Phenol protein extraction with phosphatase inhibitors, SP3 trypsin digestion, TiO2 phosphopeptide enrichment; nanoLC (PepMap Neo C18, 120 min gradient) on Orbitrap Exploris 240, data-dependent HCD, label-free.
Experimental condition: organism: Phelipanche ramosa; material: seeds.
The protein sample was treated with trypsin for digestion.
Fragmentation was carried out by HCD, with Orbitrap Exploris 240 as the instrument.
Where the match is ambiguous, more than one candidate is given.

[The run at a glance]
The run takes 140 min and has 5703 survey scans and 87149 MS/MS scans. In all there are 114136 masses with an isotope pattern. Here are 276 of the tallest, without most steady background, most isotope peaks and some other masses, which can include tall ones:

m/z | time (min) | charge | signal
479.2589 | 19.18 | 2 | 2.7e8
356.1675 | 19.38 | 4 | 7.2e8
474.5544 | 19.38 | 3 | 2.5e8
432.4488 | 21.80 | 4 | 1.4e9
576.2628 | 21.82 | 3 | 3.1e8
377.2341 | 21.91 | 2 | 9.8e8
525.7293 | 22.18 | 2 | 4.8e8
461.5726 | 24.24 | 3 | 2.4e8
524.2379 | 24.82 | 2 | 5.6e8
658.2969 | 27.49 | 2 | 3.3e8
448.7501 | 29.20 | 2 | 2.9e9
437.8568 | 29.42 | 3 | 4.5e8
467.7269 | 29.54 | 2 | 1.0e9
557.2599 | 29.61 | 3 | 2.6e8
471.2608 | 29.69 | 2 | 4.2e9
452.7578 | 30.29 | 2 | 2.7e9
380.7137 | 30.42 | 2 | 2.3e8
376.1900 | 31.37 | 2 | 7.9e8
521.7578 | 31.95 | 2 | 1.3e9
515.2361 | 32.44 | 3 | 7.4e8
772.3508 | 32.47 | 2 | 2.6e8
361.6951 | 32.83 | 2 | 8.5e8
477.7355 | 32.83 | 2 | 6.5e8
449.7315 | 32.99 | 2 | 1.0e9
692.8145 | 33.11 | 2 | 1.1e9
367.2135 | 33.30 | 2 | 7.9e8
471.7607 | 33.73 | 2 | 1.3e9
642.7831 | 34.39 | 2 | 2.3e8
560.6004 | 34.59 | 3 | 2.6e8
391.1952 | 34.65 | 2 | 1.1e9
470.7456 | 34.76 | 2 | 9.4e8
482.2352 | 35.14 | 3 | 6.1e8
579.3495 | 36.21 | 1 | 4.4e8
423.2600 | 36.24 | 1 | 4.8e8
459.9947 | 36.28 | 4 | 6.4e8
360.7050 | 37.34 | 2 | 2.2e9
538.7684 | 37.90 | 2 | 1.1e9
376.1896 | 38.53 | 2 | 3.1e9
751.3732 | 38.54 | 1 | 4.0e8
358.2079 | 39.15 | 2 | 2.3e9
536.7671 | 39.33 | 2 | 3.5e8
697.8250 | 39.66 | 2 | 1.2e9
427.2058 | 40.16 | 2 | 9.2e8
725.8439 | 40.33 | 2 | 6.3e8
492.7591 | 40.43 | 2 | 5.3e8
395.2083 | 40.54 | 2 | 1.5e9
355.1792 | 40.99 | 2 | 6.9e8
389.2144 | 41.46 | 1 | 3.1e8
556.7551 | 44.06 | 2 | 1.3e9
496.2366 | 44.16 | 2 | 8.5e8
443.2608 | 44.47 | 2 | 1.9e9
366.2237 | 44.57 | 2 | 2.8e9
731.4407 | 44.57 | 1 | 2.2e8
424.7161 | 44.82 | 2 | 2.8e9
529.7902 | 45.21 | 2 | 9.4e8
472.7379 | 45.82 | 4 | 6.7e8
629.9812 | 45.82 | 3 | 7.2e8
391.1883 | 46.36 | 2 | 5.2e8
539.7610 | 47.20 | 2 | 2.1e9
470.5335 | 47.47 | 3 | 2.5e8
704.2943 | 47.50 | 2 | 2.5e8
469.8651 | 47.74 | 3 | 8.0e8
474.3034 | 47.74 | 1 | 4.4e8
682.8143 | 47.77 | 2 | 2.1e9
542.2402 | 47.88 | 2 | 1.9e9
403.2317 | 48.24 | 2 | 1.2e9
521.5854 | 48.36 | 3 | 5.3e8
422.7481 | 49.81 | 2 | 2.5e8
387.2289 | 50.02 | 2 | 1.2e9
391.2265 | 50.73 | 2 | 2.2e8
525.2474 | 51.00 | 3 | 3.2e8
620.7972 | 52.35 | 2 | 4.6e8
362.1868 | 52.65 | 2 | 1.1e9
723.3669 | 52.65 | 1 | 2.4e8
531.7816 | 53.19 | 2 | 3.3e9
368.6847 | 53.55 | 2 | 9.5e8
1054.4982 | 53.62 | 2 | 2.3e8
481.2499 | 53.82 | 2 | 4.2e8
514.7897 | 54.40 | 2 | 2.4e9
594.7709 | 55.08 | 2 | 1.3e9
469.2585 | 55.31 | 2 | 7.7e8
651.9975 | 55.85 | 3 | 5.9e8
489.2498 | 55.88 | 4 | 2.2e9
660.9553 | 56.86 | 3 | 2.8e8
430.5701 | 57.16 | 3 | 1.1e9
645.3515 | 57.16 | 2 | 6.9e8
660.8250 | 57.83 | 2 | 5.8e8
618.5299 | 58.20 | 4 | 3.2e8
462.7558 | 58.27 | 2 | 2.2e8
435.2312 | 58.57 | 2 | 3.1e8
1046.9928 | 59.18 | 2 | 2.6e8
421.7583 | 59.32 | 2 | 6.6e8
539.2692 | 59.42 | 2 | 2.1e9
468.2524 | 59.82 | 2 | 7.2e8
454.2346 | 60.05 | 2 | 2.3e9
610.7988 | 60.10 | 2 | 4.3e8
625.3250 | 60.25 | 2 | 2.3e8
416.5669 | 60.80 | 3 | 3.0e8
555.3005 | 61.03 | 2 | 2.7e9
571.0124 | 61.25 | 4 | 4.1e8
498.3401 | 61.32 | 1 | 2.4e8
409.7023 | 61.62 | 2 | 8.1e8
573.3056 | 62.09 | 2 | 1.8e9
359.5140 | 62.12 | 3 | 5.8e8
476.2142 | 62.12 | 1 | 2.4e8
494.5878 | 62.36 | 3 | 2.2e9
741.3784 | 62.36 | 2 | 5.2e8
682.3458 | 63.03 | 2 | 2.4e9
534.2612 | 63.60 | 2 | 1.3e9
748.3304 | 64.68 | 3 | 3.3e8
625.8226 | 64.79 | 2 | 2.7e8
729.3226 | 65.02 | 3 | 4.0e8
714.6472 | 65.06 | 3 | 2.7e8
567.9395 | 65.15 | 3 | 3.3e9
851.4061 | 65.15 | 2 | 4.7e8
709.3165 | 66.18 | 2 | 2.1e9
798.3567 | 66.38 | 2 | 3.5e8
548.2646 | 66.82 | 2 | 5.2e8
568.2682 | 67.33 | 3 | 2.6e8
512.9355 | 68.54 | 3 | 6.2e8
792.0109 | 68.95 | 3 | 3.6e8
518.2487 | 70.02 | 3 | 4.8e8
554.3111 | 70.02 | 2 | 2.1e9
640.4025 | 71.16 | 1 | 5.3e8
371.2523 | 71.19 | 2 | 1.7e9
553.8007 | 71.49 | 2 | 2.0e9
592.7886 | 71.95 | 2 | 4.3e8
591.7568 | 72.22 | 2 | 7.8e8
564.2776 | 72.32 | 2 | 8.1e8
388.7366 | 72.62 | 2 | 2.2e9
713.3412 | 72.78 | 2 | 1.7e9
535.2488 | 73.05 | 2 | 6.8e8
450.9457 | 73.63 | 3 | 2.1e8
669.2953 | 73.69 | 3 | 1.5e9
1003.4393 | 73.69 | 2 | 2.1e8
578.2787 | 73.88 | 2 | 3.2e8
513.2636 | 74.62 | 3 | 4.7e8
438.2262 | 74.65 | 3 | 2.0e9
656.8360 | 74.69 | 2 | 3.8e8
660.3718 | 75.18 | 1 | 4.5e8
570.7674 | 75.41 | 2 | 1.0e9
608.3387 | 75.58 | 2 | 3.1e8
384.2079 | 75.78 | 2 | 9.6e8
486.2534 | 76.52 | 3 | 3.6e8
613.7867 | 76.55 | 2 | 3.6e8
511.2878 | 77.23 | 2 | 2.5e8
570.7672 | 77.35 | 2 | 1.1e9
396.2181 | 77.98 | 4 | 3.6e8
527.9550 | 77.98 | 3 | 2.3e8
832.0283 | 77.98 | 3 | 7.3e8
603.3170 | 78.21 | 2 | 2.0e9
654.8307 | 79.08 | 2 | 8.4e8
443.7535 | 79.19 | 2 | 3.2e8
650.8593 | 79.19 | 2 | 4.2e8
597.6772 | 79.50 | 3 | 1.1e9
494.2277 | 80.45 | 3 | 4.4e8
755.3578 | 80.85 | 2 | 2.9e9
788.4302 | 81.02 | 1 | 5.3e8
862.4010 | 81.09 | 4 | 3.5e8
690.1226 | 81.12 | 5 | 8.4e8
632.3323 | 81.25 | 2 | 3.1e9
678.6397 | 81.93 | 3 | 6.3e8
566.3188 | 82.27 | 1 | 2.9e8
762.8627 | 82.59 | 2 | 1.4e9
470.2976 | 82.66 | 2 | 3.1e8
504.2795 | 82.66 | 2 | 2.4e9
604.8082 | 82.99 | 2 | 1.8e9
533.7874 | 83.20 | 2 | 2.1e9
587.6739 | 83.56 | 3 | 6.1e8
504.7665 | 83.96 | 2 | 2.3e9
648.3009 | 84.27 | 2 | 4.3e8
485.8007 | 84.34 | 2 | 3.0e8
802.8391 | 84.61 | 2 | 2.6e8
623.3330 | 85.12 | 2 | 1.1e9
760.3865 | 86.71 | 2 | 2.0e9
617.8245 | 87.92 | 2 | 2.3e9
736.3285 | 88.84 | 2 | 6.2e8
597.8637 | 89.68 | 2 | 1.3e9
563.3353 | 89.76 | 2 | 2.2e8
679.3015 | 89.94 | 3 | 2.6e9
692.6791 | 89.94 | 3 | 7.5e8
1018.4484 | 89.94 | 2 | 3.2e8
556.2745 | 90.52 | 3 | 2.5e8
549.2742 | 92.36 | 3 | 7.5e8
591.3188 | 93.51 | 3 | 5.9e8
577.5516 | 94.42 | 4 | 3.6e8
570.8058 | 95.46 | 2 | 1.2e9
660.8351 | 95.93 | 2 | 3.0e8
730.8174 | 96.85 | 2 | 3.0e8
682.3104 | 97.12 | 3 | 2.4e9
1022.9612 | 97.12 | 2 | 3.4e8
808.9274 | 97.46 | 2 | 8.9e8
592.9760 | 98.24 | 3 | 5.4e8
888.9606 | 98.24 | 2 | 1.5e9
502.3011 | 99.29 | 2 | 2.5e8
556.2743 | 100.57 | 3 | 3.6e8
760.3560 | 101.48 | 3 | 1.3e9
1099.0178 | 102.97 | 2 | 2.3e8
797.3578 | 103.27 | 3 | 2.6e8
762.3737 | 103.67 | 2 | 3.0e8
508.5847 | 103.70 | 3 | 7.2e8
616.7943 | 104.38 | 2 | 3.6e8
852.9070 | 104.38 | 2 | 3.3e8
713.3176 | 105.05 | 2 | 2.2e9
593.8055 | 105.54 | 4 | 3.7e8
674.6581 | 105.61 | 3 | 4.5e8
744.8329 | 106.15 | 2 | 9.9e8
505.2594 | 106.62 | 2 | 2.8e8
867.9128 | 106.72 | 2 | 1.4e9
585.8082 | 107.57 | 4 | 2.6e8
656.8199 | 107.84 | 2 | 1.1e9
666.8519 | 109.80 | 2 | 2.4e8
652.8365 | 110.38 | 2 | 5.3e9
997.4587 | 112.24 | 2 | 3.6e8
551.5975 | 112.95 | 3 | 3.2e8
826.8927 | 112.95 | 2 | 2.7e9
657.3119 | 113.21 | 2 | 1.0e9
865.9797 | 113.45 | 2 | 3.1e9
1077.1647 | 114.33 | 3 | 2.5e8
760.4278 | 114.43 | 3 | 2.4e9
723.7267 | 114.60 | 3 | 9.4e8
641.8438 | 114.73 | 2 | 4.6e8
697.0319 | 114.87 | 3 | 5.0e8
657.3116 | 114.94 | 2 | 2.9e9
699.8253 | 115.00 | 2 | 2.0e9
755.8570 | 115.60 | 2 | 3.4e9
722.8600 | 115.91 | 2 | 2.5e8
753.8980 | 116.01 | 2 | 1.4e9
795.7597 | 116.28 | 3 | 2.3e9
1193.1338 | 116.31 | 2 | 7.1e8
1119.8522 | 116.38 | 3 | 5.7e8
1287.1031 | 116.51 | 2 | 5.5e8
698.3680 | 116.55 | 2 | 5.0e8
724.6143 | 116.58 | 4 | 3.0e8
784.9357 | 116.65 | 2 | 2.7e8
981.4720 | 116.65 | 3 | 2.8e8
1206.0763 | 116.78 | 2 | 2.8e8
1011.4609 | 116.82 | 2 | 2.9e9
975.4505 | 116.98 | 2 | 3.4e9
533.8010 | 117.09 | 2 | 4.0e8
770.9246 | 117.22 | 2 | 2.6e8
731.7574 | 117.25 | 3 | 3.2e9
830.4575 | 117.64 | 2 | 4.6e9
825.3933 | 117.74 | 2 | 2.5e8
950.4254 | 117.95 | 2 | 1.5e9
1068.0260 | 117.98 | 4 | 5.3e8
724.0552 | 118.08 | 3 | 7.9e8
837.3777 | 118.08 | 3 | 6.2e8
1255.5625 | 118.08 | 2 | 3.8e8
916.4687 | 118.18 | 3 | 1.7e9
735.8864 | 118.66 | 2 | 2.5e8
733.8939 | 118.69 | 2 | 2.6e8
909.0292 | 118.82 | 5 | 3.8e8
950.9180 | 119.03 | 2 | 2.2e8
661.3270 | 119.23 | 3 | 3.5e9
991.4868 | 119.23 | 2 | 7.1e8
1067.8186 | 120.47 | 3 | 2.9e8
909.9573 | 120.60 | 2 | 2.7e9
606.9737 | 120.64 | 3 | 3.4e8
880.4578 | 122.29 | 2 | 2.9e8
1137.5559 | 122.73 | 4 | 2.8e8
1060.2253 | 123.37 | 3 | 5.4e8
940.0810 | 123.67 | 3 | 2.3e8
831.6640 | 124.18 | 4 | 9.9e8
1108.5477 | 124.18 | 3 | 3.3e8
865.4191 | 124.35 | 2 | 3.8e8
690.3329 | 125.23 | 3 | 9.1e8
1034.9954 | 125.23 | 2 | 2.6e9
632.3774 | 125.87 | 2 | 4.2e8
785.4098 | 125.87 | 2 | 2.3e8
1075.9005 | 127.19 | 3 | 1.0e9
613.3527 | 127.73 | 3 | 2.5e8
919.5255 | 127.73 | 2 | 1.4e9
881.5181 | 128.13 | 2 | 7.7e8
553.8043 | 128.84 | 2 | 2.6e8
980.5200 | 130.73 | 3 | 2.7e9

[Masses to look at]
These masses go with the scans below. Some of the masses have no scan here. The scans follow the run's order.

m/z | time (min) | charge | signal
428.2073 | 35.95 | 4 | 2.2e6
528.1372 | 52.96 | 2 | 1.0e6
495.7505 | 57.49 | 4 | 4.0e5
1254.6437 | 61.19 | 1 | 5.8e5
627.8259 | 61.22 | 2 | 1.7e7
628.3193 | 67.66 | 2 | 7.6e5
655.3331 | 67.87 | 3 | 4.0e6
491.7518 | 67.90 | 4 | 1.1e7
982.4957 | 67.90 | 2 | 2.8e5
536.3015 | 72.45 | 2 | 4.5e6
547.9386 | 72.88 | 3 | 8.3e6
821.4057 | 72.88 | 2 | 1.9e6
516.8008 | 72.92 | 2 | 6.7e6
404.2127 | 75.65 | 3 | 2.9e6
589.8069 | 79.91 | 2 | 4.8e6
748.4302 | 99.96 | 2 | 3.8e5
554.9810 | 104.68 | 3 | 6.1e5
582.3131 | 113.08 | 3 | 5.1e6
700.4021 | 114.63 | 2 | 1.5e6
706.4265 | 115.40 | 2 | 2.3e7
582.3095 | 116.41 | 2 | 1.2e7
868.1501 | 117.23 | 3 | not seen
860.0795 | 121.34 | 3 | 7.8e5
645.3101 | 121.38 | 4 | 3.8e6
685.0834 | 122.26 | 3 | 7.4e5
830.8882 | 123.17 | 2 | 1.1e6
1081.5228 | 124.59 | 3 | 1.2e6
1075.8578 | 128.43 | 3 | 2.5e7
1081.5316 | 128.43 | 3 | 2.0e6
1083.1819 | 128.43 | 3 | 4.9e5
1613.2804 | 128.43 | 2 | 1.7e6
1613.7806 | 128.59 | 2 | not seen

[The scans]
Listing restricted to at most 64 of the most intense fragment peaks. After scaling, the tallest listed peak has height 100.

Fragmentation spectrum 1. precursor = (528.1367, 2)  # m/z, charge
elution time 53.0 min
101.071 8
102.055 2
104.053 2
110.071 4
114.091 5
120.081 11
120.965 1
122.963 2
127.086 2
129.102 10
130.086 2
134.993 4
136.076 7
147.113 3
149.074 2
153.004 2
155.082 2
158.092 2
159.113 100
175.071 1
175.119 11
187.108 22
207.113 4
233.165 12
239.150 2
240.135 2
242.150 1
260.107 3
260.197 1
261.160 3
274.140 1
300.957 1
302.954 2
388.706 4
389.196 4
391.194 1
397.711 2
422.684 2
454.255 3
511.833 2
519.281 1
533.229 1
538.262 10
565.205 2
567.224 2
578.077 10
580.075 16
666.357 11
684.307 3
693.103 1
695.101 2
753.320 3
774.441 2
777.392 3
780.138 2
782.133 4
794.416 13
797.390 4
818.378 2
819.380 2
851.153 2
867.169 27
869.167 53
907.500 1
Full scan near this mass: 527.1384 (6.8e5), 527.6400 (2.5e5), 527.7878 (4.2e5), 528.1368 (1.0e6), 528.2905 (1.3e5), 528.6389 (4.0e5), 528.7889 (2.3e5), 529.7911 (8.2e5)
Matched peaks: none made
Ranked matches: not identified

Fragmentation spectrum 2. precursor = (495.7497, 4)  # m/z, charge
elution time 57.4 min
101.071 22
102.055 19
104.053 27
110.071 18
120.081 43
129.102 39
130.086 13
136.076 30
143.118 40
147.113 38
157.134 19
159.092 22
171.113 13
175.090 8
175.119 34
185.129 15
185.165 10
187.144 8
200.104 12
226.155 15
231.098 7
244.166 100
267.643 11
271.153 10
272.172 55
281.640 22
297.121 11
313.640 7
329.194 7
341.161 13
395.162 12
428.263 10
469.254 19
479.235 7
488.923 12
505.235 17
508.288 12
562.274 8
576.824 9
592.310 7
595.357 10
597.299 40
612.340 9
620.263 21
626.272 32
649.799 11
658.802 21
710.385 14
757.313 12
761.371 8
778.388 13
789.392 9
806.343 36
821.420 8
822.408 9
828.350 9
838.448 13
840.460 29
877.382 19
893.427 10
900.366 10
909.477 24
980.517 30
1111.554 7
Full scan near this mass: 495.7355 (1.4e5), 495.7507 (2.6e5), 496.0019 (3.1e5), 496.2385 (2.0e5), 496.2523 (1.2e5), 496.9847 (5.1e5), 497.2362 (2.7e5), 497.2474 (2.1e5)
Matched peaks: y1 = 147.113, y2 = 244.166, y7 = 840.460, y10++ = 576.824, y11++ = 612.340, b7 = 626.272, b7++ = 313.640, b8 = 757.313, b9 = 828.350, y1-NH3 = 130.086, y2-H2O = 226.155, b7-CH4SO = 562.274, a2 = 129.102, internal PIRDD = 597.299, Q immonium = 101.071, M immonium = 104.053, H immonium = 110.071
Ranked matches:
1. GVHAM[Oxidation]GGMAAQIPIRDDPK (prob. 85%)

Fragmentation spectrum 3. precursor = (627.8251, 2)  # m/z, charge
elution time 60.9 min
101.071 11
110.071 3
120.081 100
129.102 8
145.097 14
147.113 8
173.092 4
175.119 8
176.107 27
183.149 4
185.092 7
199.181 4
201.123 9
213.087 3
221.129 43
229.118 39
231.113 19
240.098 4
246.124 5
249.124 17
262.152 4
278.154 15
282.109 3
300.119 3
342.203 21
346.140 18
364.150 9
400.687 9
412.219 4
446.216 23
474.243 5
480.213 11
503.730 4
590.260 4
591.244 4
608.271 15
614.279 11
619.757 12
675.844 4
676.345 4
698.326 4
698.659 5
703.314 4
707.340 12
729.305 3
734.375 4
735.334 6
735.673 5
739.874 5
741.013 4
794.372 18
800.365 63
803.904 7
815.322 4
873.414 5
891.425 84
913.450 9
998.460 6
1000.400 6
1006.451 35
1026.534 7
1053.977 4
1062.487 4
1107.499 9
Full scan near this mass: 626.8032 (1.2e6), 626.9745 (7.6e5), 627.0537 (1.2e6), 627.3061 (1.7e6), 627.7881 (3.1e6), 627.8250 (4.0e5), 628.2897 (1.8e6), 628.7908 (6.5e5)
Matched peaks: y1 = 175.119, y4 = 474.243, y6 = 703.314, y7 = 800.365, y7++ = 400.687, y8 = 913.450, y9 = 1026.534, b2 = 229.118, b3 = 342.203, a2 = 201.123, Q immonium = 101.071
Ranked matches:
1. VEIIPNDQGNR (prob. 99%)

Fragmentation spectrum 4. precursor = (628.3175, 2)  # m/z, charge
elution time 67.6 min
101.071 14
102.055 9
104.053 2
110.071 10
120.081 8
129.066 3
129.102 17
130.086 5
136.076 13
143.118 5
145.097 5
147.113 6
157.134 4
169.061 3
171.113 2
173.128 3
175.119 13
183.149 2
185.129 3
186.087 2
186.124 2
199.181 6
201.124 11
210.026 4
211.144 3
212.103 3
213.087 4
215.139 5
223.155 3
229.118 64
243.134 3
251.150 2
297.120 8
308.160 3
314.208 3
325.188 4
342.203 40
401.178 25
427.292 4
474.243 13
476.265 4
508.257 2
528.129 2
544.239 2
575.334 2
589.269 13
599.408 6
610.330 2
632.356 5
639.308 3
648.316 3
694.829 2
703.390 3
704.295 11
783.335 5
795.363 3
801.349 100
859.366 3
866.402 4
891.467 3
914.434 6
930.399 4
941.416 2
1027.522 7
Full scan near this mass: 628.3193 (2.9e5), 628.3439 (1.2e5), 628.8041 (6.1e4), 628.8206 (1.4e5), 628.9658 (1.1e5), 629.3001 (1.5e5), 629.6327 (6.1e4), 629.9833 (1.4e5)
Relative to scan 3, the neutral mass is about 0.98 Da heavier. Shared peaks include scan 3's b2, b3, y1 and y4. Moved by the same mass, divided by the ion's charge: scan 3's y6 to 704.295, y7 to 801.349, y7++ to 401.178, y8 to 914.434, y9 to 1027.522.
Matched peaks: y1 = 175.119, y4 = 474.243, y5 = 589.269, y6 = 704.295, y7 = 801.349, y7++ = 401.178, y8 = 914.434, y9 = 1027.522, b2 = 229.118, b3 = 342.203, y7-H2O = 783.335, a2 = 201.124, a3 = 314.208, internal IP-CO = 183.149, internal QG = 186.087, internal IP = 211.144, internal PN[Deamidated] = 213.087, internal EI-CO = 215.139, internal EI = 243.134, Q immonium = 101.071, E immonium = 102.055
Ranked matches:
1. VEIIPN[Deamidated]DQGNR (prob. 99%)

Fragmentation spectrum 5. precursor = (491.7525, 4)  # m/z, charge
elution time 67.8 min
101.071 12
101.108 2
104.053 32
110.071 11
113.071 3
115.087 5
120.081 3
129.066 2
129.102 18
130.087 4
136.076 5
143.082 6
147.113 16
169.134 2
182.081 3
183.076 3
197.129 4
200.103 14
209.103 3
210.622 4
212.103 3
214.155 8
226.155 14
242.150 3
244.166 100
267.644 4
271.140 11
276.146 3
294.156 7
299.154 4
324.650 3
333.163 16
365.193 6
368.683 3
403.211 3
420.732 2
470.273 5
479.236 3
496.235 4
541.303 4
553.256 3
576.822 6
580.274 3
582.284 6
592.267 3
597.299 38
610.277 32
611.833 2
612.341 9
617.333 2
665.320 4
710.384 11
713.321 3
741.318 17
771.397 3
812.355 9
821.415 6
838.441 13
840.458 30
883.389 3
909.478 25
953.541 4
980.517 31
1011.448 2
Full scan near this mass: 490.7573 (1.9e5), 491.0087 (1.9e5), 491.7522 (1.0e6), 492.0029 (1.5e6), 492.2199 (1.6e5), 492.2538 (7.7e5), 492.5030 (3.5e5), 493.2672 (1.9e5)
Compared with scan 2, the neutral mass is about 15.99 Da lighter. Shared peaks include scan 2's y1, y2, y7, y10++ and y11++. Moved by the same mass: scan 2's b7 to 610.277, b8 to 741.318, b9 to 812.355.
Matched peaks: y1 = 147.113, y2 = 244.166, y7 = 840.458, y7++ = 420.732, y8 = 953.541, y9++ = 541.303, y10++ = 576.822, y11++ = 612.341, b3 = 294.156, b4 = 365.193, b5 = 496.235, b6 = 553.256, b7 = 610.277, b8 = 741.318, b9 = 812.355, b10 = 883.389, b11 = 1011.448, y1-NH3 = 130.087, y2-H2O = 226.155, b3-H2O = 276.146, b7-H2O = 592.267, a2 = 129.102, a7 = 582.284, a8 = 713.321, internal AA-CO = 115.087, internal AA = 143.082, internal AQ = 200.103, internal HA = 209.103, internal QI-CO = 214.155, internal QI = 242.150, internal AAQ = 271.140, internal PIRDD = 597.299, Q immonium = 101.071, K immonium = 101.108, M immonium = 104.053, H immonium = 110.071
Ranked matches:
1. GVHAMGGMAAQIPIRDDPK (prob. 99%)

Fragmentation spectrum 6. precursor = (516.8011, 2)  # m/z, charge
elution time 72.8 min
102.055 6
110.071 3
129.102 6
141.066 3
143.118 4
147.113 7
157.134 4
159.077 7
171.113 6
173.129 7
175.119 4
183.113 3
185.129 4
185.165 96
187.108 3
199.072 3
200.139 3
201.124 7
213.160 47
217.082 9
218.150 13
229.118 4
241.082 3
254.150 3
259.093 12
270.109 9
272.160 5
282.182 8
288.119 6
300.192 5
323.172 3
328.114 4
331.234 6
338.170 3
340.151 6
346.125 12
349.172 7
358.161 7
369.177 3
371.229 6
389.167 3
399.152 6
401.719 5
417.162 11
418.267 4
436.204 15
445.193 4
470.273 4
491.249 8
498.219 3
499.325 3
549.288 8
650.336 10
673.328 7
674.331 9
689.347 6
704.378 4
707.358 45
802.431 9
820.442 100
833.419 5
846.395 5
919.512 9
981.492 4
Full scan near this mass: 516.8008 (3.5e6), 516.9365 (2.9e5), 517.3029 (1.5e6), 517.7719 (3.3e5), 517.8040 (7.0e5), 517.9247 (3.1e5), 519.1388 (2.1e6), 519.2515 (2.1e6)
Matched peaks: y1 = 147.113, y3 = 349.172, y4 = 436.204, y5 = 549.288, y6 = 650.336, y7 = 707.358, y8 = 820.442, y9 = 919.512, b2 = 213.160, y1-H2O = 129.102, y7-H2O = 689.347, y8-H2O = 802.431, y8-H2O++ = 401.719, a2 = 185.165, internal GT-H2O = 141.066, internal LG-CO = 143.118, internal GT = 159.077, internal LG = 171.113, internal LS-CO = 173.129, internal LS-H2O = 183.113, internal LS = 201.124, internal LGT-H2O = 254.150, internal LGT = 272.160, internal VLGT = 371.229
Ranked matches:
1. LVLGTLSSDK (prob. 99%)

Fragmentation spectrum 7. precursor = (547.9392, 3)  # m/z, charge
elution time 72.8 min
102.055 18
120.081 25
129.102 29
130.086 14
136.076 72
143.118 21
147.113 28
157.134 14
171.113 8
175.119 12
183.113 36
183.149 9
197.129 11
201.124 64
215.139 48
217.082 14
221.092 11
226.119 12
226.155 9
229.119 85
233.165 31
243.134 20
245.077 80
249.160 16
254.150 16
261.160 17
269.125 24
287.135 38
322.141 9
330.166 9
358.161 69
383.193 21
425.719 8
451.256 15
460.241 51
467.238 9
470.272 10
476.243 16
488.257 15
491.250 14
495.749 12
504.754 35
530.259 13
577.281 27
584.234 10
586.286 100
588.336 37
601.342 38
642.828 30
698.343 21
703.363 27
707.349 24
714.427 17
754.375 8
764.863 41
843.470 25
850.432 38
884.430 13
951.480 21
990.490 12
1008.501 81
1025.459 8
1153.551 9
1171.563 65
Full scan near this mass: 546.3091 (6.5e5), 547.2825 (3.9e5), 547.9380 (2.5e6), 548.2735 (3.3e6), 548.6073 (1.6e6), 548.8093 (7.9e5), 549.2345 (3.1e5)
Matched peaks: y1 = 147.113, y4 = 460.241, y5 = 588.336, y6 = 703.363, y7 = 850.432, y7++ = 425.719, y8 = 951.480, y8++ = 476.243, y9 = 1008.501, y9++ = 504.754, y10 = 1171.563, y10++ = 586.286, y11++ = 642.828, y12++ = 707.349, y13++ = 764.863, b2 = 229.119, b3 = 358.161, y1-H2O = 129.102, y1-NH3 = 130.086, y8-H2O++ = 467.238, y9-H2O = 990.490, y9-H2O++ = 495.749, y10-H2O = 1153.551, y10-H2O++ = 577.281, y12-H2O++ = 698.343, a2 = 201.124, a3 = 330.166, internal EI-CO = 215.139, internal SQ[Deamidated] = 217.082, internal YG = 221.092, internal KP = 226.155, internal EI = 243.134, internal DE = 245.077, internal YGT = 322.141, E immonium = 102.055, F immonium = 120.081, Y immonium = 136.076
Ranked matches:
1. LDEIYGTFDKPSQ[Deamidated]K (prob. 95%)

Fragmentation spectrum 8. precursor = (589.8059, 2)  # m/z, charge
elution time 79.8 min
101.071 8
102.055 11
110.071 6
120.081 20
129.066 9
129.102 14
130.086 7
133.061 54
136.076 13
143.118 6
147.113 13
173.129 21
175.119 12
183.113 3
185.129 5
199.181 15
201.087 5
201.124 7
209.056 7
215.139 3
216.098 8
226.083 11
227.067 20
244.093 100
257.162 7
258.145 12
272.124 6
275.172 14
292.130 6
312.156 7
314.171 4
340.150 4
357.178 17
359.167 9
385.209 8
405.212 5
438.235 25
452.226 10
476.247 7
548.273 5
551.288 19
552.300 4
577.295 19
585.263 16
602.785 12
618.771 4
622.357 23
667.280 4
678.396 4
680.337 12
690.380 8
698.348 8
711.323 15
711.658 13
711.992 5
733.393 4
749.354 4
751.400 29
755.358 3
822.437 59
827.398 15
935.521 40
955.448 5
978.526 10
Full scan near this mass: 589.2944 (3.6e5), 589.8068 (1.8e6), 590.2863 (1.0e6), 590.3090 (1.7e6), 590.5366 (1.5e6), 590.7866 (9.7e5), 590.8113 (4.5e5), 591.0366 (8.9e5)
Matched peaks: none made
Ranked matches: none found

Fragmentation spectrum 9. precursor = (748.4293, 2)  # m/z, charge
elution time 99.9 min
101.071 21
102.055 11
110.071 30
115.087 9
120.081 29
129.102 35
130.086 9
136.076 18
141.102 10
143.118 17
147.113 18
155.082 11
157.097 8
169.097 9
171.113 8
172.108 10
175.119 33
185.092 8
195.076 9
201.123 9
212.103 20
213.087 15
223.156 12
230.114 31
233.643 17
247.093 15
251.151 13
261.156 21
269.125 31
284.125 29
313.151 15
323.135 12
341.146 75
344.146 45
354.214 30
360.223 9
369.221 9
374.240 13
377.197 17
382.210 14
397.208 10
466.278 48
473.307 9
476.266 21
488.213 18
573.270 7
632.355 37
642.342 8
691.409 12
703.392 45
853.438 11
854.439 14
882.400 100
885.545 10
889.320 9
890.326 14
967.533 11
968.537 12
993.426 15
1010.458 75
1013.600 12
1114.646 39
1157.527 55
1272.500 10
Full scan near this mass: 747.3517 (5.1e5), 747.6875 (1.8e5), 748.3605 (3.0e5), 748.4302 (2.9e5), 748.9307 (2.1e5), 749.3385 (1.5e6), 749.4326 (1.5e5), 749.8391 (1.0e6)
Matched peaks: y1 = 147.113, y2 = 261.156, y3 = 374.240, y4 = 473.307, y8 = 885.545, y9 = 1013.600, y10 = 1114.646, y13++ = 691.409, b3 = 212.103, b4 = 269.125, b5 = 382.210, y1-H2O = 129.102, y1-NH3 = 130.086, a5 = 354.214, Q immonium = 101.071
Ranked matches:
1. GGPGITQADLLVINK (prob. 99%)

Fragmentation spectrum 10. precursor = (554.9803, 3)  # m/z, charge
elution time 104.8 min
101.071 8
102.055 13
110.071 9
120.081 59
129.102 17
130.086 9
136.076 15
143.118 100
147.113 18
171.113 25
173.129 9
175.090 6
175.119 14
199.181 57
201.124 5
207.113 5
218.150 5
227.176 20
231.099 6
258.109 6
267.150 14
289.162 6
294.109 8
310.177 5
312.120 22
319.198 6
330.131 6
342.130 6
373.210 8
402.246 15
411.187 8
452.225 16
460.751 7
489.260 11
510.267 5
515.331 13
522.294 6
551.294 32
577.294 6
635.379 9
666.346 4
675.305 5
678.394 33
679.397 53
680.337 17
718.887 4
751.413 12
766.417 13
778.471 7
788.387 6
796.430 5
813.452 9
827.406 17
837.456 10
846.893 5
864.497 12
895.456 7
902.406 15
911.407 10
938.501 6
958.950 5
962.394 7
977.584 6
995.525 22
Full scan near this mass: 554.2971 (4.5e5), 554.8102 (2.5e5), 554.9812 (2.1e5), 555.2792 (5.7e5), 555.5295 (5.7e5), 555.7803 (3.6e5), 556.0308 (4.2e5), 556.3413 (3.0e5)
Matched peaks: y1 = 147.113, y3 = 373.210, y4 = 510.267, y6 = 751.413, y7 = 864.497, y8 = 977.584, y12++ = 718.887, b2 = 227.176, y1-H2O = 129.102, y1-NH3 = 130.086, y13-H2O++ = 766.417, a2 = 199.181, Q immonium = 101.071, E immonium = 102.055, H immonium = 110.071
Ranked matches:
1. LLAMEQLLLQHPEK (prob. 99%)

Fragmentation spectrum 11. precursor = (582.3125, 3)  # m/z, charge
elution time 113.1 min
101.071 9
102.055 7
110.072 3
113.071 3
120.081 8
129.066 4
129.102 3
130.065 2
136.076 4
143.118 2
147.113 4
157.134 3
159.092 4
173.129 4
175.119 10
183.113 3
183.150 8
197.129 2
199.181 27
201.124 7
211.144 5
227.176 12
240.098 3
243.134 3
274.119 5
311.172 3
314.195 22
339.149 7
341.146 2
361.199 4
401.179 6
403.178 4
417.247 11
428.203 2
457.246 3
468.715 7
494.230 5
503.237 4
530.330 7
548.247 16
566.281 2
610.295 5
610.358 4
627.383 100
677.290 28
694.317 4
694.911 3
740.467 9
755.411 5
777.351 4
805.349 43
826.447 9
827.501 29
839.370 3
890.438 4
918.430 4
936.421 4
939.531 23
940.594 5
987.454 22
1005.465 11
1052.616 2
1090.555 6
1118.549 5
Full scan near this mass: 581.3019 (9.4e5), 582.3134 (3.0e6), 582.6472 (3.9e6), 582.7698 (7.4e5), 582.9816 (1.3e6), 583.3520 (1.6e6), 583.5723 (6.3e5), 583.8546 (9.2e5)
Matched peaks: y1 = 175.119, y3 = 417.247, y4 = 530.330, y5 = 627.383, y5++ = 314.195, y6 = 740.467, y7 = 827.501, b3 = 401.179, b4 = 548.247, b5 = 677.290, b5++ = 339.149, b6 = 805.349, b6++ = 403.178, b7 = 918.430, b8 = 1005.465, b8++ = 503.237, b9 = 1118.549, y5-NH3 = 610.358, b8-H2O = 987.454, b8-H2O++ = 494.230, a6 = 777.351, a7 = 890.438, a9 = 1090.555, internal IS-CO = 173.129, internal IS-H2O = 183.113, internal IP-CO = 183.150, internal IL-CO = 199.181, internal IS = 201.124, internal IP = 211.144, internal IL = 227.176, internal LE = 243.134, Q immonium = 101.071, E immonium = 102.055, F immonium = 120.081
Ranked matches:
1. RDEFEQISIPILER (prob. 99%)

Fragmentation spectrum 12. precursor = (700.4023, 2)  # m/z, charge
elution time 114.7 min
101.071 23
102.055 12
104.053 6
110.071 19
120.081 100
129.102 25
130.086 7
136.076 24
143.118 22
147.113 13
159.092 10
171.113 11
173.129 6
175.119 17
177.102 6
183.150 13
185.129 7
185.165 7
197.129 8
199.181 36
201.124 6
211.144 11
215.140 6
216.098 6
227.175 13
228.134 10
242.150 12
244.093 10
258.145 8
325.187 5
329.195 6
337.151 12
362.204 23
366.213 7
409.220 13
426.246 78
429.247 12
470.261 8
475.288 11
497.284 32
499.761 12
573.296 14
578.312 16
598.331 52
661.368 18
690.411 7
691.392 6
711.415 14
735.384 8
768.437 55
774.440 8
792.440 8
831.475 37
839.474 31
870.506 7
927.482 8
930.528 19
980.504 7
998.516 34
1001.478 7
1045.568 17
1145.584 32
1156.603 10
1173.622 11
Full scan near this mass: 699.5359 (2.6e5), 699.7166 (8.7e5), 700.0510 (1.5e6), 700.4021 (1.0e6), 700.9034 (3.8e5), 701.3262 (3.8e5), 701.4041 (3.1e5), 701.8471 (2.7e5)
Matched peaks: y1 = 147.113, y3 = 362.204, y4 = 475.288, y5 = 661.368, y6 = 774.440, y7 = 831.475, y8 = 930.528, y9 = 1045.568, y10 = 1173.622, b2 = 227.175, b4 = 470.261, y1-H2O = 129.102, y1-NH3 = 130.086, y2-NH3 = 258.145, y10-NH3 = 1156.603, y10-H2O++ = 578.312, a2 = 199.181, p-H2O++ = 691.392, Q immonium = 101.071, W immonium = 159.092
Ranked matches:
1. LLQDVGLWISQK (prob. 99%)

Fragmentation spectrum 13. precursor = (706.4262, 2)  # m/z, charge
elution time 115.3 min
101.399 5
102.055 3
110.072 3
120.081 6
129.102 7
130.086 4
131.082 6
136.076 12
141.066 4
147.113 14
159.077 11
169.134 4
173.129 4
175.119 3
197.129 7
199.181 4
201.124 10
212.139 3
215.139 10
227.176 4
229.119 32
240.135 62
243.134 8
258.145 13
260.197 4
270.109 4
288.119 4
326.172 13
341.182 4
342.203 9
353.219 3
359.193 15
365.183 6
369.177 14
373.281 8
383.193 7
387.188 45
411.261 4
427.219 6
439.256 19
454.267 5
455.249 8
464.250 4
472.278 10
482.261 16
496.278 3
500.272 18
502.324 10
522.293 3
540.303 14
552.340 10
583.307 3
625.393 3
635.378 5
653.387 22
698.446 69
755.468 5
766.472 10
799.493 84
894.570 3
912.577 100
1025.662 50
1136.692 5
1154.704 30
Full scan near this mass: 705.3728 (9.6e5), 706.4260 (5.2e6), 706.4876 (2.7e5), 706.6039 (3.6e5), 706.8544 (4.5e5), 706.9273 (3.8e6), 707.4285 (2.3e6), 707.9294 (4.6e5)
Matched peaks: y1 = 147.113, y2 = 260.197, y3 = 373.281, y4 = 502.324, y6 = 698.446, y7 = 799.493, y8 = 912.577, y9 = 1025.662, y10 = 1154.704, b2 = 159.077, b3 = 258.145, b4 = 387.188, b5 = 500.272, y1-H2O = 129.102, y1-NH3 = 130.086, y8-H2O = 894.570, y10-H2O = 1136.692, b2-H2O = 141.066, b3-H2O = 240.135, b4-H2O = 369.177, b5-H2O = 482.261, a2 = 131.082, a4 = 359.193, a5 = 472.278, internal PV-CO = 169.134, internal TV-CO = 173.129, internal PV = 197.129, internal II-CO = 199.181, internal TV = 201.124, internal IT = 215.139, internal II = 227.176, internal VE = 229.119, internal EI = 243.134, internal PVE = 326.172, internal VEI = 342.203, internal ITPV = 411.261, internal TPVE = 427.219, internal PVEL = 439.256, internal PVELI = 552.340, E immonium = 102.055
Ranked matches:
1. GTVEIITPVELIK (prob. 98%)

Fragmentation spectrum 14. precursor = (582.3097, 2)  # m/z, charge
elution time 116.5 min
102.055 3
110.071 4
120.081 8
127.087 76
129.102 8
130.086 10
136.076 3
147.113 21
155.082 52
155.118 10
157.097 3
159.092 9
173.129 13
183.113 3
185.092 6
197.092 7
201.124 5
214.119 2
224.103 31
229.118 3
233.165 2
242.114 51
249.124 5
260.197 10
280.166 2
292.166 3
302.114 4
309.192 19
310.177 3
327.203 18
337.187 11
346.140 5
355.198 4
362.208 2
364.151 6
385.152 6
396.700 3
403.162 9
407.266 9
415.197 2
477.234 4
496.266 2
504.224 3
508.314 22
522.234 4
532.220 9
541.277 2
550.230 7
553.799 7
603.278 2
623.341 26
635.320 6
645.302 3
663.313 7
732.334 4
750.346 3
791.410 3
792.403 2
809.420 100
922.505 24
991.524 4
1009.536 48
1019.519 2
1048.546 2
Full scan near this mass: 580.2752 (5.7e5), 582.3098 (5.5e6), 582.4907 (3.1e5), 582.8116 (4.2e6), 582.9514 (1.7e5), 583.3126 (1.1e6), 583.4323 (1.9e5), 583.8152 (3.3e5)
Matched peaks: y1 = 147.113, y2 = 260.197, y3 = 407.266, y4 = 508.314, y5 = 623.341, y6 = 809.420, y7 = 922.505, y8 = 1009.536, y9++ = 553.799, b2 = 155.082, b3 = 242.114, b4 = 355.198, b5 = 541.277, y1-H2O = 129.102, y1-NH3 = 130.086, y6-H2O = 791.410, y6-NH3++ = 396.700, y8-H2O = 991.524, y8-H2O++ = 496.266, b3-H2O = 224.103, b4-H2O = 337.187, a2 = 127.087, a3 = 214.119, a4 = 327.203, internal PS-CO = 157.097, internal SI-CO = 173.129, internal SI-H2O = 183.113, internal PS = 185.092, internal SI = 201.124, internal TF = 249.124, internal WD = 302.114, internal DTF-H2O = 346.140, internal TFL = 362.208, internal DTF = 364.151, internal WDT-H2O = 385.152, internal WDT = 403.162, internal IWD = 415.197, internal DTFL = 477.234, internal WDTF = 550.230, F immonium = 120.081, W immonium = 159.092
Ranked matches:
1. GPSIWDTFLK (prob. 99%)

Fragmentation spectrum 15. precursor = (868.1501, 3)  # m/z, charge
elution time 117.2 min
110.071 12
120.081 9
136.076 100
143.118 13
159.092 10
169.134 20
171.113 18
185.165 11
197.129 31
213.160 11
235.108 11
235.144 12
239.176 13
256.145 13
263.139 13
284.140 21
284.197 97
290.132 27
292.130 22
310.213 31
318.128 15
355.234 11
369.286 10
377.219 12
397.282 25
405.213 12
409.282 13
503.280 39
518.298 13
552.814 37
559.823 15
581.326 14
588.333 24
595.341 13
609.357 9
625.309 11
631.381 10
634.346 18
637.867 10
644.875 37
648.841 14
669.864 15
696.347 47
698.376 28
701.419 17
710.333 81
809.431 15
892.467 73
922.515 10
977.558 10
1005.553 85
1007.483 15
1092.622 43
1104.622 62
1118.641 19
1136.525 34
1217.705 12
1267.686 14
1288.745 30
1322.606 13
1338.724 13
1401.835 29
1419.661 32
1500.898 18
Matched peaks: none made
Ranked matches: unassigned

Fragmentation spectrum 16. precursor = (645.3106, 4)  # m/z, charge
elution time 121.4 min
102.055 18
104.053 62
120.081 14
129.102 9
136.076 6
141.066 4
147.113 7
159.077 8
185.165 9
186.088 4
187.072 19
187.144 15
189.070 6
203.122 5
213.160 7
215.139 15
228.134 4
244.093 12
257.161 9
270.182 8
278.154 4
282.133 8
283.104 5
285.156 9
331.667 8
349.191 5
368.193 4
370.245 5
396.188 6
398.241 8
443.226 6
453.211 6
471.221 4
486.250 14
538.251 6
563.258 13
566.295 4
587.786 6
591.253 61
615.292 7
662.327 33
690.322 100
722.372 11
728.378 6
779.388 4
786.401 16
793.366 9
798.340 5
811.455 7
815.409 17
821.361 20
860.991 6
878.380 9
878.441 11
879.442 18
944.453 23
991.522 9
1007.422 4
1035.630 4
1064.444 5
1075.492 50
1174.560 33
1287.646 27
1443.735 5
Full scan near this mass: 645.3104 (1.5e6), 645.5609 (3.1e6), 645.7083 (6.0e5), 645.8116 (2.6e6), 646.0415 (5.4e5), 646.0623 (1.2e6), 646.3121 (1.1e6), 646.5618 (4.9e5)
Matched peaks: y1 = 147.113, y2 = 278.154, y3 = 349.191, y4 = 486.250, y5 = 615.292, y6 = 728.378, y7 = 815.409, y8 = 944.453, y9 = 1075.492, y9++ = 538.251, y10 = 1174.560, y10++ = 587.786, y11 = 1287.646, y13 = 1443.735, y13++ = 722.372, y15++ = 786.401, b5 = 591.253, b6 = 690.322, b7 = 821.361, b8 = 878.380, b9 = 1007.422, b10 = 1064.444, y1-H2O = 129.102, a5 = 563.258, a6 = 662.327, a7 = 793.366, internal GE-CO = 159.077, internal VL-CO = 185.165, internal GAG = 186.088, internal GE = 187.072, internal MG = 189.070, internal VL = 213.160, internal AGV = 228.134, internal GEG = 244.093, internal GVL = 270.182, internal GAGV = 285.156, E immonium = 102.055, M immonium = 104.053, F immonium = 120.081
Ranked matches:
1. DRDGFVMGEGAGVLVMESLEHAMK (prob. 99%)

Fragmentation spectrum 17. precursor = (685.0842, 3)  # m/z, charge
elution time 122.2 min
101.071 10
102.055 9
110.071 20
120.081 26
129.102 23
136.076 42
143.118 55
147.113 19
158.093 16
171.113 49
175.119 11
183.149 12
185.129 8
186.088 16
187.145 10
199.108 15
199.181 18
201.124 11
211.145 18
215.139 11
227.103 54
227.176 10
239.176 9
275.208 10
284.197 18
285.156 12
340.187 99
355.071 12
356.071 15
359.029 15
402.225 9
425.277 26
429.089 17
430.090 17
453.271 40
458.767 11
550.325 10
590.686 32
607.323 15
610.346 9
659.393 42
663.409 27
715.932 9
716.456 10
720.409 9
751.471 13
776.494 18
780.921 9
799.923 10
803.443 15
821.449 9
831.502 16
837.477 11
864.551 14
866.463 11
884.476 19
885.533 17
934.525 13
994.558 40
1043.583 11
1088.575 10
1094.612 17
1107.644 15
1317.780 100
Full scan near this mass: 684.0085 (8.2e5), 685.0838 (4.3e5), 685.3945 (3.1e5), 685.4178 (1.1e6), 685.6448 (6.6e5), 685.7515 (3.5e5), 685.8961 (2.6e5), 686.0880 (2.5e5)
Matched peaks: y1 = 147.113, y2 = 275.208, y7 = 831.502, y8 = 994.558, y9 = 1107.644, y11 = 1317.780, y11++ = 659.393, y12++ = 715.932, y15++ = 885.533, y15+++ = 590.686, b2 = 171.113, b3 = 284.197, y1-H2O = 129.102, a2 = 143.118, internal LPE = 340.187, internal LLPE = 453.271, internal PELLP = 550.325, internal PELLPL = 663.409, Q immonium = 101.071, E immonium = 102.055, Y immonium = 136.076
Ranked matches:
1. GLLPELLPLLYDQTVIKK (prob. 99%)

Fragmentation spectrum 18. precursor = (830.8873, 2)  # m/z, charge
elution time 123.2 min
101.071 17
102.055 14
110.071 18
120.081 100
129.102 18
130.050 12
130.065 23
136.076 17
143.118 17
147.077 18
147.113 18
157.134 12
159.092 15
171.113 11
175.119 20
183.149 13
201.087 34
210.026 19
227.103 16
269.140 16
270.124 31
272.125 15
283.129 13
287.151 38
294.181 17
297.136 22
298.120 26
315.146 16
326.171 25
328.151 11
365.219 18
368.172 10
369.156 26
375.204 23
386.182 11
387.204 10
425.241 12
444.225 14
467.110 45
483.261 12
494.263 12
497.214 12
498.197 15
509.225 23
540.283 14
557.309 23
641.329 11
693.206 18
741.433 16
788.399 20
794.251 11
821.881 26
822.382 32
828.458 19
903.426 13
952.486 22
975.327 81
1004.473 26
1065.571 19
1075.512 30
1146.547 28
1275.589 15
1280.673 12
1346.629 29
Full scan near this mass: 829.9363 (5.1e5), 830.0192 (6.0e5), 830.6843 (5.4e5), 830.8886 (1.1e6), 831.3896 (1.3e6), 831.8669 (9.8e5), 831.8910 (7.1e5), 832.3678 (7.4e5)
Matched peaks: y1 = 147.113, y2 = 294.181, y3 = 365.219, y4 = 494.263, y5 = 641.329, y6 = 788.399, y7 = 903.426, y8 = 1004.473, y9 = 1075.512, y10 = 1146.547, y11 = 1275.589, y12 = 1346.629, b2 = 315.146, b3 = 386.182, y1-H2O = 129.102, b2-H2O = 297.136, b2-NH3 = 298.120, b3-H2O = 368.172, b3-NH3 = 369.156, b4-H2O = 497.214, b4-NH3 = 498.197, a1 = 101.071, a2 = 287.151, p-H2O++ = 821.881, internal AE = 201.087, internal AEA = 272.125, E immonium = 102.055, F immonium = 120.081, W immonium = 159.092, p-H2O++ isotope = 822.382
Ranked matches:
1. QWAEAATDFFEAFK (prob. 99%)

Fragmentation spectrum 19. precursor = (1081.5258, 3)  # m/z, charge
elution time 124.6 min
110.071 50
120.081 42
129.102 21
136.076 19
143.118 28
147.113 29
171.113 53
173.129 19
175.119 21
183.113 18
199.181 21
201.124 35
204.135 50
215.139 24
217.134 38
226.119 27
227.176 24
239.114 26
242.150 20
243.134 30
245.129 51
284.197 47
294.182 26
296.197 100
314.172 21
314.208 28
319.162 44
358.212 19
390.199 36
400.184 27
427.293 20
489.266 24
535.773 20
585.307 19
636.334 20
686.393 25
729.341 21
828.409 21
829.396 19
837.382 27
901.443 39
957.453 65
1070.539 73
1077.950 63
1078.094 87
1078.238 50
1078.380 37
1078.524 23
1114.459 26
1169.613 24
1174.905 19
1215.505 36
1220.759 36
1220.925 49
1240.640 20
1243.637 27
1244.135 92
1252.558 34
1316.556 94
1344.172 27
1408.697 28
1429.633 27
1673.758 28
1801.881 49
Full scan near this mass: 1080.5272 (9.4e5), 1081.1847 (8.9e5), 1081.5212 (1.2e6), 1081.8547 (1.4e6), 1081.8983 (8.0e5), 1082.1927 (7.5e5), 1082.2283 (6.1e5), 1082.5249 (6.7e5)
Matched peaks: y1 = 147.113, y2 = 294.182, y8 = 1114.459, y9 = 1215.505, y10 = 1316.556, y11 = 1429.633, y13 = 1673.758, y13++ = 837.382, b2 = 171.113, b3 = 284.197, b7 = 729.341, b8 = 828.409, b9 = 957.453, b10 = 1070.539, b11 = 1169.613, b12 = 1240.640, y1-H2O = 129.102, y10-CH4SO = 1252.558, a2 = 143.118, internal PFI = 358.212, internal AVND = 400.184, F immonium = 120.081, Y immonium = 136.076
Ranked matches:
1. VALQSDDVELVAVNDPFITTDYM[Oxidation]TYMFK via the M+1 peak (prob. 65%)
2. VALQSDDVELVAVNDPFITTDYMTYM[Oxidation]FK via the M+1 peak (prob. 20%)
The peaks do not settle the modification site.

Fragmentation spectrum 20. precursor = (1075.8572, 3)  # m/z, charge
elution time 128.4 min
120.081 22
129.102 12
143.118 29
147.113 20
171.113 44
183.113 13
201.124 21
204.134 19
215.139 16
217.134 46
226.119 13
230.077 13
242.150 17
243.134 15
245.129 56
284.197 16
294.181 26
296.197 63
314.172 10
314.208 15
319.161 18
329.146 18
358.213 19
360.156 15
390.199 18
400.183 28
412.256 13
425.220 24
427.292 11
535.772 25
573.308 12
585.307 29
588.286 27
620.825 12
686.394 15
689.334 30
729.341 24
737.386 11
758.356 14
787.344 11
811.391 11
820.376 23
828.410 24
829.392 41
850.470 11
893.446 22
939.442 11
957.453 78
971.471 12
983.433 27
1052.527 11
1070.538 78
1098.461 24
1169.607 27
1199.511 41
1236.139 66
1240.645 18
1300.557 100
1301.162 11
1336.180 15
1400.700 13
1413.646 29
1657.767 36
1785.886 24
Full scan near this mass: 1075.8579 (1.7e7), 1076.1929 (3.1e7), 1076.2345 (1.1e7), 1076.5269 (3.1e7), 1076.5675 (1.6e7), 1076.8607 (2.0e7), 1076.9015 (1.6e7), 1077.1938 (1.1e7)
Matched peaks: y1 = 147.113, y2 = 294.181, y3 = 425.220, y4 = 588.286, y5 = 689.334, y6 = 820.376, y7 = 983.433, y8 = 1098.461, y9 = 1199.511, y10 = 1300.557, y11 = 1413.646, y13 = 1657.767, y13++ = 829.392, b2 = 171.113, b3 = 284.197, b4 = 412.256, b7 = 729.341, b8 = 828.410, b9 = 957.453, b10 = 1070.538, b11 = 1169.607, b12 = 1240.645, y1-H2O = 129.102, b8-NH3 = 811.391, b9-H2O = 939.442, b10-H2O = 1052.527, a2 = 143.118, internal IT = 215.139, internal PF-CO = 217.134, internal ND = 230.077, internal LQ = 242.150, internal EL = 243.134, internal PF = 245.129, internal VND = 329.146, internal PFI = 358.213, internal DPF = 360.156, internal AVND = 400.183, F immonium = 120.081
Ranked matches:
1. VALQSDDVELVAVNDPFITTDYMTYMFK (prob. 99%)

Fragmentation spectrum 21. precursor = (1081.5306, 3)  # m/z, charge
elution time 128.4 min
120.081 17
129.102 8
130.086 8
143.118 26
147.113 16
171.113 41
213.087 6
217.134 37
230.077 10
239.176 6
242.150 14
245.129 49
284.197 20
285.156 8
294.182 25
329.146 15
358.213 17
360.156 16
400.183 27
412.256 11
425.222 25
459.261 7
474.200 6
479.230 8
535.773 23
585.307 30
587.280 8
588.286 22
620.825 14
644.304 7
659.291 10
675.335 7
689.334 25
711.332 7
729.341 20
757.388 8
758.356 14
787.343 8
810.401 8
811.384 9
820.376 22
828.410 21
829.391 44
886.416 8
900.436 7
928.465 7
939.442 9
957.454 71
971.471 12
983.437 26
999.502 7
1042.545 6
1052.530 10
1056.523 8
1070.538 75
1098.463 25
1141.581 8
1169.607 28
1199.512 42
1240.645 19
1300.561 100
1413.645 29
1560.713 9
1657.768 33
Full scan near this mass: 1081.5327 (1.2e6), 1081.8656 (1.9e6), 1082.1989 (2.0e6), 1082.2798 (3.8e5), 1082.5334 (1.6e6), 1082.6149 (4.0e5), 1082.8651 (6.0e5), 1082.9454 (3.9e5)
Matched peaks: y1 = 147.113, y2 = 294.182, y3 = 425.222, y4 = 588.286, y5 = 689.334, y6 = 820.376, y7 = 983.437, y8 = 1098.463, y9 = 1199.512, y10 = 1300.561, y11 = 1413.645, y12 = 1560.713, b2 = 171.113, b3 = 284.197, b4 = 412.256, b7 = 729.341, b8 = 828.410, b9 = 957.454, b10 = 1070.538, b11 = 1169.607, b12 = 1240.645, y1-H2O = 129.102, y1-NH3 = 130.086, b7-H2O = 711.332, b8-H2O = 810.401, b8-NH3 = 811.384, b9-H2O = 939.442, b10-H2O = 1052.530, a2 = 143.118, a10 = 1042.545, internal ND = 230.077, internal LQ = 242.150, internal AVN = 285.156, internal VND = 329.146, internal AVND = 400.183, F immonium = 120.081
Ranked matches:
1. VALQSDDVELVAVNDP[Oxidation]FITTDYMTYMFK via the M+1 peak (prob. 90%)

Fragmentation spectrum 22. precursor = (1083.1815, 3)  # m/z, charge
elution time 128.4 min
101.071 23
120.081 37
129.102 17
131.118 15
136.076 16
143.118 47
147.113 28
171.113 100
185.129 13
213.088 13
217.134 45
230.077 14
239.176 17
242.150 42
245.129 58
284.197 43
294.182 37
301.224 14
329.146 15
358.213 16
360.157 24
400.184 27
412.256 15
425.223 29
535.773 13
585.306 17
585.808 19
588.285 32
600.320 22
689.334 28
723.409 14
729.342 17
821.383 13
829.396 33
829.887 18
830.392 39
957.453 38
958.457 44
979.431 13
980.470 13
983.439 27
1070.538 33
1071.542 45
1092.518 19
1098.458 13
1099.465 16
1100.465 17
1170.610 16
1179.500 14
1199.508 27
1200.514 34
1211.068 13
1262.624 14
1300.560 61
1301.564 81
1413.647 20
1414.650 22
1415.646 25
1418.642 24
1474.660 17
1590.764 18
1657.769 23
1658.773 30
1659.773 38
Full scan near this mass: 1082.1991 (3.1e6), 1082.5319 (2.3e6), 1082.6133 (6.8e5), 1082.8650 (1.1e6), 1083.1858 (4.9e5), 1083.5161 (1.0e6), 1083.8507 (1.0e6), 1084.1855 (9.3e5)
Compared with scan 20, the neutral mass is about 21.97 Da heavier. The peaks in common include scan 20's y4, y5, y7, y8, y9, y10, y11 and y13.
Matched peaks: y1 = 147.113, y2 = 294.182, y3 = 425.223, y4 = 588.285, y5 = 689.334, y7 = 983.439, y8 = 1098.458, y9 = 1199.508, y10 = 1300.560, y11 = 1413.647, y13 = 1657.769, y24++ = 1418.642, b2 = 171.113, b3 = 284.197, b4 = 412.256, b7 = 729.342, b9 = 957.453, b10 = 1070.538, b15 = 1590.764, y1-H2O = 129.102, a2 = 143.118, internal AL = 185.129, internal PF-CO = 217.134, internal LQ = 242.150, internal PF = 245.129, internal PFI = 358.213, Q immonium = 101.071, F immonium = 120.081, Y immonium = 136.076, b9 isotope = 958.457, y8 isotope = 1099.465, y8 2nd isotope = 1100.465, y9 isotope = 1200.514, y10 isotope = 1301.564, y11 isotope = 1414.650, y11 2nd isotope = 1415.646, y13 isotope = 1658.773, y13 2nd isotope = 1659.773
Ranked matches:
1. VALQSDDVELVAVNDPFITTDYMTYMFK, carrying a sodium ion in place of a proton (+21.982 Da) at an undetermined site (prob. 90%)

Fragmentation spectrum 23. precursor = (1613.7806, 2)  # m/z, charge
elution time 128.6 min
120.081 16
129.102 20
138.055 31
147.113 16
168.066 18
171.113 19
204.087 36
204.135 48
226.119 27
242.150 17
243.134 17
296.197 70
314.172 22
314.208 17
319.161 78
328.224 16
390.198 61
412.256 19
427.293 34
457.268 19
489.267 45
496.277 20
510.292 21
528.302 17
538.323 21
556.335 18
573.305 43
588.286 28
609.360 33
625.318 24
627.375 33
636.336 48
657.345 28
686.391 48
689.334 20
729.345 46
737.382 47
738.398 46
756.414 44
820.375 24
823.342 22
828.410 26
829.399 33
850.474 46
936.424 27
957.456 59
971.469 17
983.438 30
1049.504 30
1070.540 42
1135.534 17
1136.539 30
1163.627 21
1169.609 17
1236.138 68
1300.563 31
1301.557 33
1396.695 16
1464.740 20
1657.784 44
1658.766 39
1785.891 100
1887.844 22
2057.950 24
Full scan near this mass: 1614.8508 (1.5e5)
Matched peaks: y1 = 147.113, y4 = 588.286, y5 = 689.334, y6 = 820.375, y7 = 983.438, y10 = 1300.563, b2 = 171.113, b4 = 412.256, b7 = 729.345, b8 = 828.410, b9 = 957.456, b10 = 1070.540, b11 = 1169.609, y1-H2O = 129.102, F immonium = 120.081, y10 isotope = 1301.557
Ranked matches:
1. VALQSDDVELVAVNDPFITTDYMTYMFK via the M+1 peak (prob. 60%)
2. VALQSDDVELVAVN[Deamidated]DPFITTDYMTYMFK (prob. 35%)
The 1 Da shift has two readings: isotope or deamidation.

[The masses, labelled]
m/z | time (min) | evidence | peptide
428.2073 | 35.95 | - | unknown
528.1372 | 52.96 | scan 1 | unknown
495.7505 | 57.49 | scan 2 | GVHAM[Oxidation]GGMAAQIPIRDDPK
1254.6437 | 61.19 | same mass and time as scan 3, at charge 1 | VEIIPNDQGNR
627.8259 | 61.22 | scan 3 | VEIIPNDQGNR
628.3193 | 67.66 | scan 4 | VEIIPN[Deamidated]DQGNR
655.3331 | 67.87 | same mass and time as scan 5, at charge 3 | GVHAMGGMAAQIPIRDDPK
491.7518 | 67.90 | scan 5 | GVHAMGGMAAQIPIRDDPK
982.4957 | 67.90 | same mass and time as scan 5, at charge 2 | GVHAMGGMAAQIPIRDDPK
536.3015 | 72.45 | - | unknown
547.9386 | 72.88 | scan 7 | LDEIYGTFDKPSQ[Deamidated]K
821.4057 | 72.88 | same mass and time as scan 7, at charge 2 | LDEIYGTFDKPSQ[Deamidated]K
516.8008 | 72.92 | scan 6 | LVLGTLSSDK
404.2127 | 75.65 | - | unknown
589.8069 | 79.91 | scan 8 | unknown
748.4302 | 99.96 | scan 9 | GGPGITQADLLVINK
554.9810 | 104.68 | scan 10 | LLAMEQLLLQHPEK
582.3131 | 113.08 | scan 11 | RDEFEQISIPILER
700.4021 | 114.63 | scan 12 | LLQDVGLWISQK
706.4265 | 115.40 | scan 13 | GTVEIITPVELIK
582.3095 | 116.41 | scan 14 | GPSIWDTFLK
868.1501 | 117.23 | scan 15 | unknown
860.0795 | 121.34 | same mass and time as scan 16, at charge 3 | DRDGFVMGEGAGVLVMESLEHAMK
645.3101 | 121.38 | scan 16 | DRDGFVMGEGAGVLVMESLEHAMK
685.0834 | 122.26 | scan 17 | GLLPELLPLLYDQTVIKK
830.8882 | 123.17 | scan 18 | QWAEAATDFFEAFK
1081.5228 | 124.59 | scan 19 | VALQSDDVELVAVNDPFITTDYM[Oxidation]TYMFK via the M+1 peak (site uncertain)
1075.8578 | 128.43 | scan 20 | VALQSDDVELVAVNDPFITTDYMTYMFK
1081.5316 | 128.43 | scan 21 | VALQSDDVELVAVNDP[Oxidation]FITTDYMTYMFK via the M+1 peak
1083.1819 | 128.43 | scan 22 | VALQSDDVELVAVNDPFITTDYMTYMFK plus a sodium ion in place of a proton (+21.982 Da), site not determined
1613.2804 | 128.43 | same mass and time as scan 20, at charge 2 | VALQSDDVELVAVNDPFITTDYMTYMFK
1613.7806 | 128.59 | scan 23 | VALQSDDVELVAVNDPFITTDYMTYMFK via the M+1 peak (uncertain)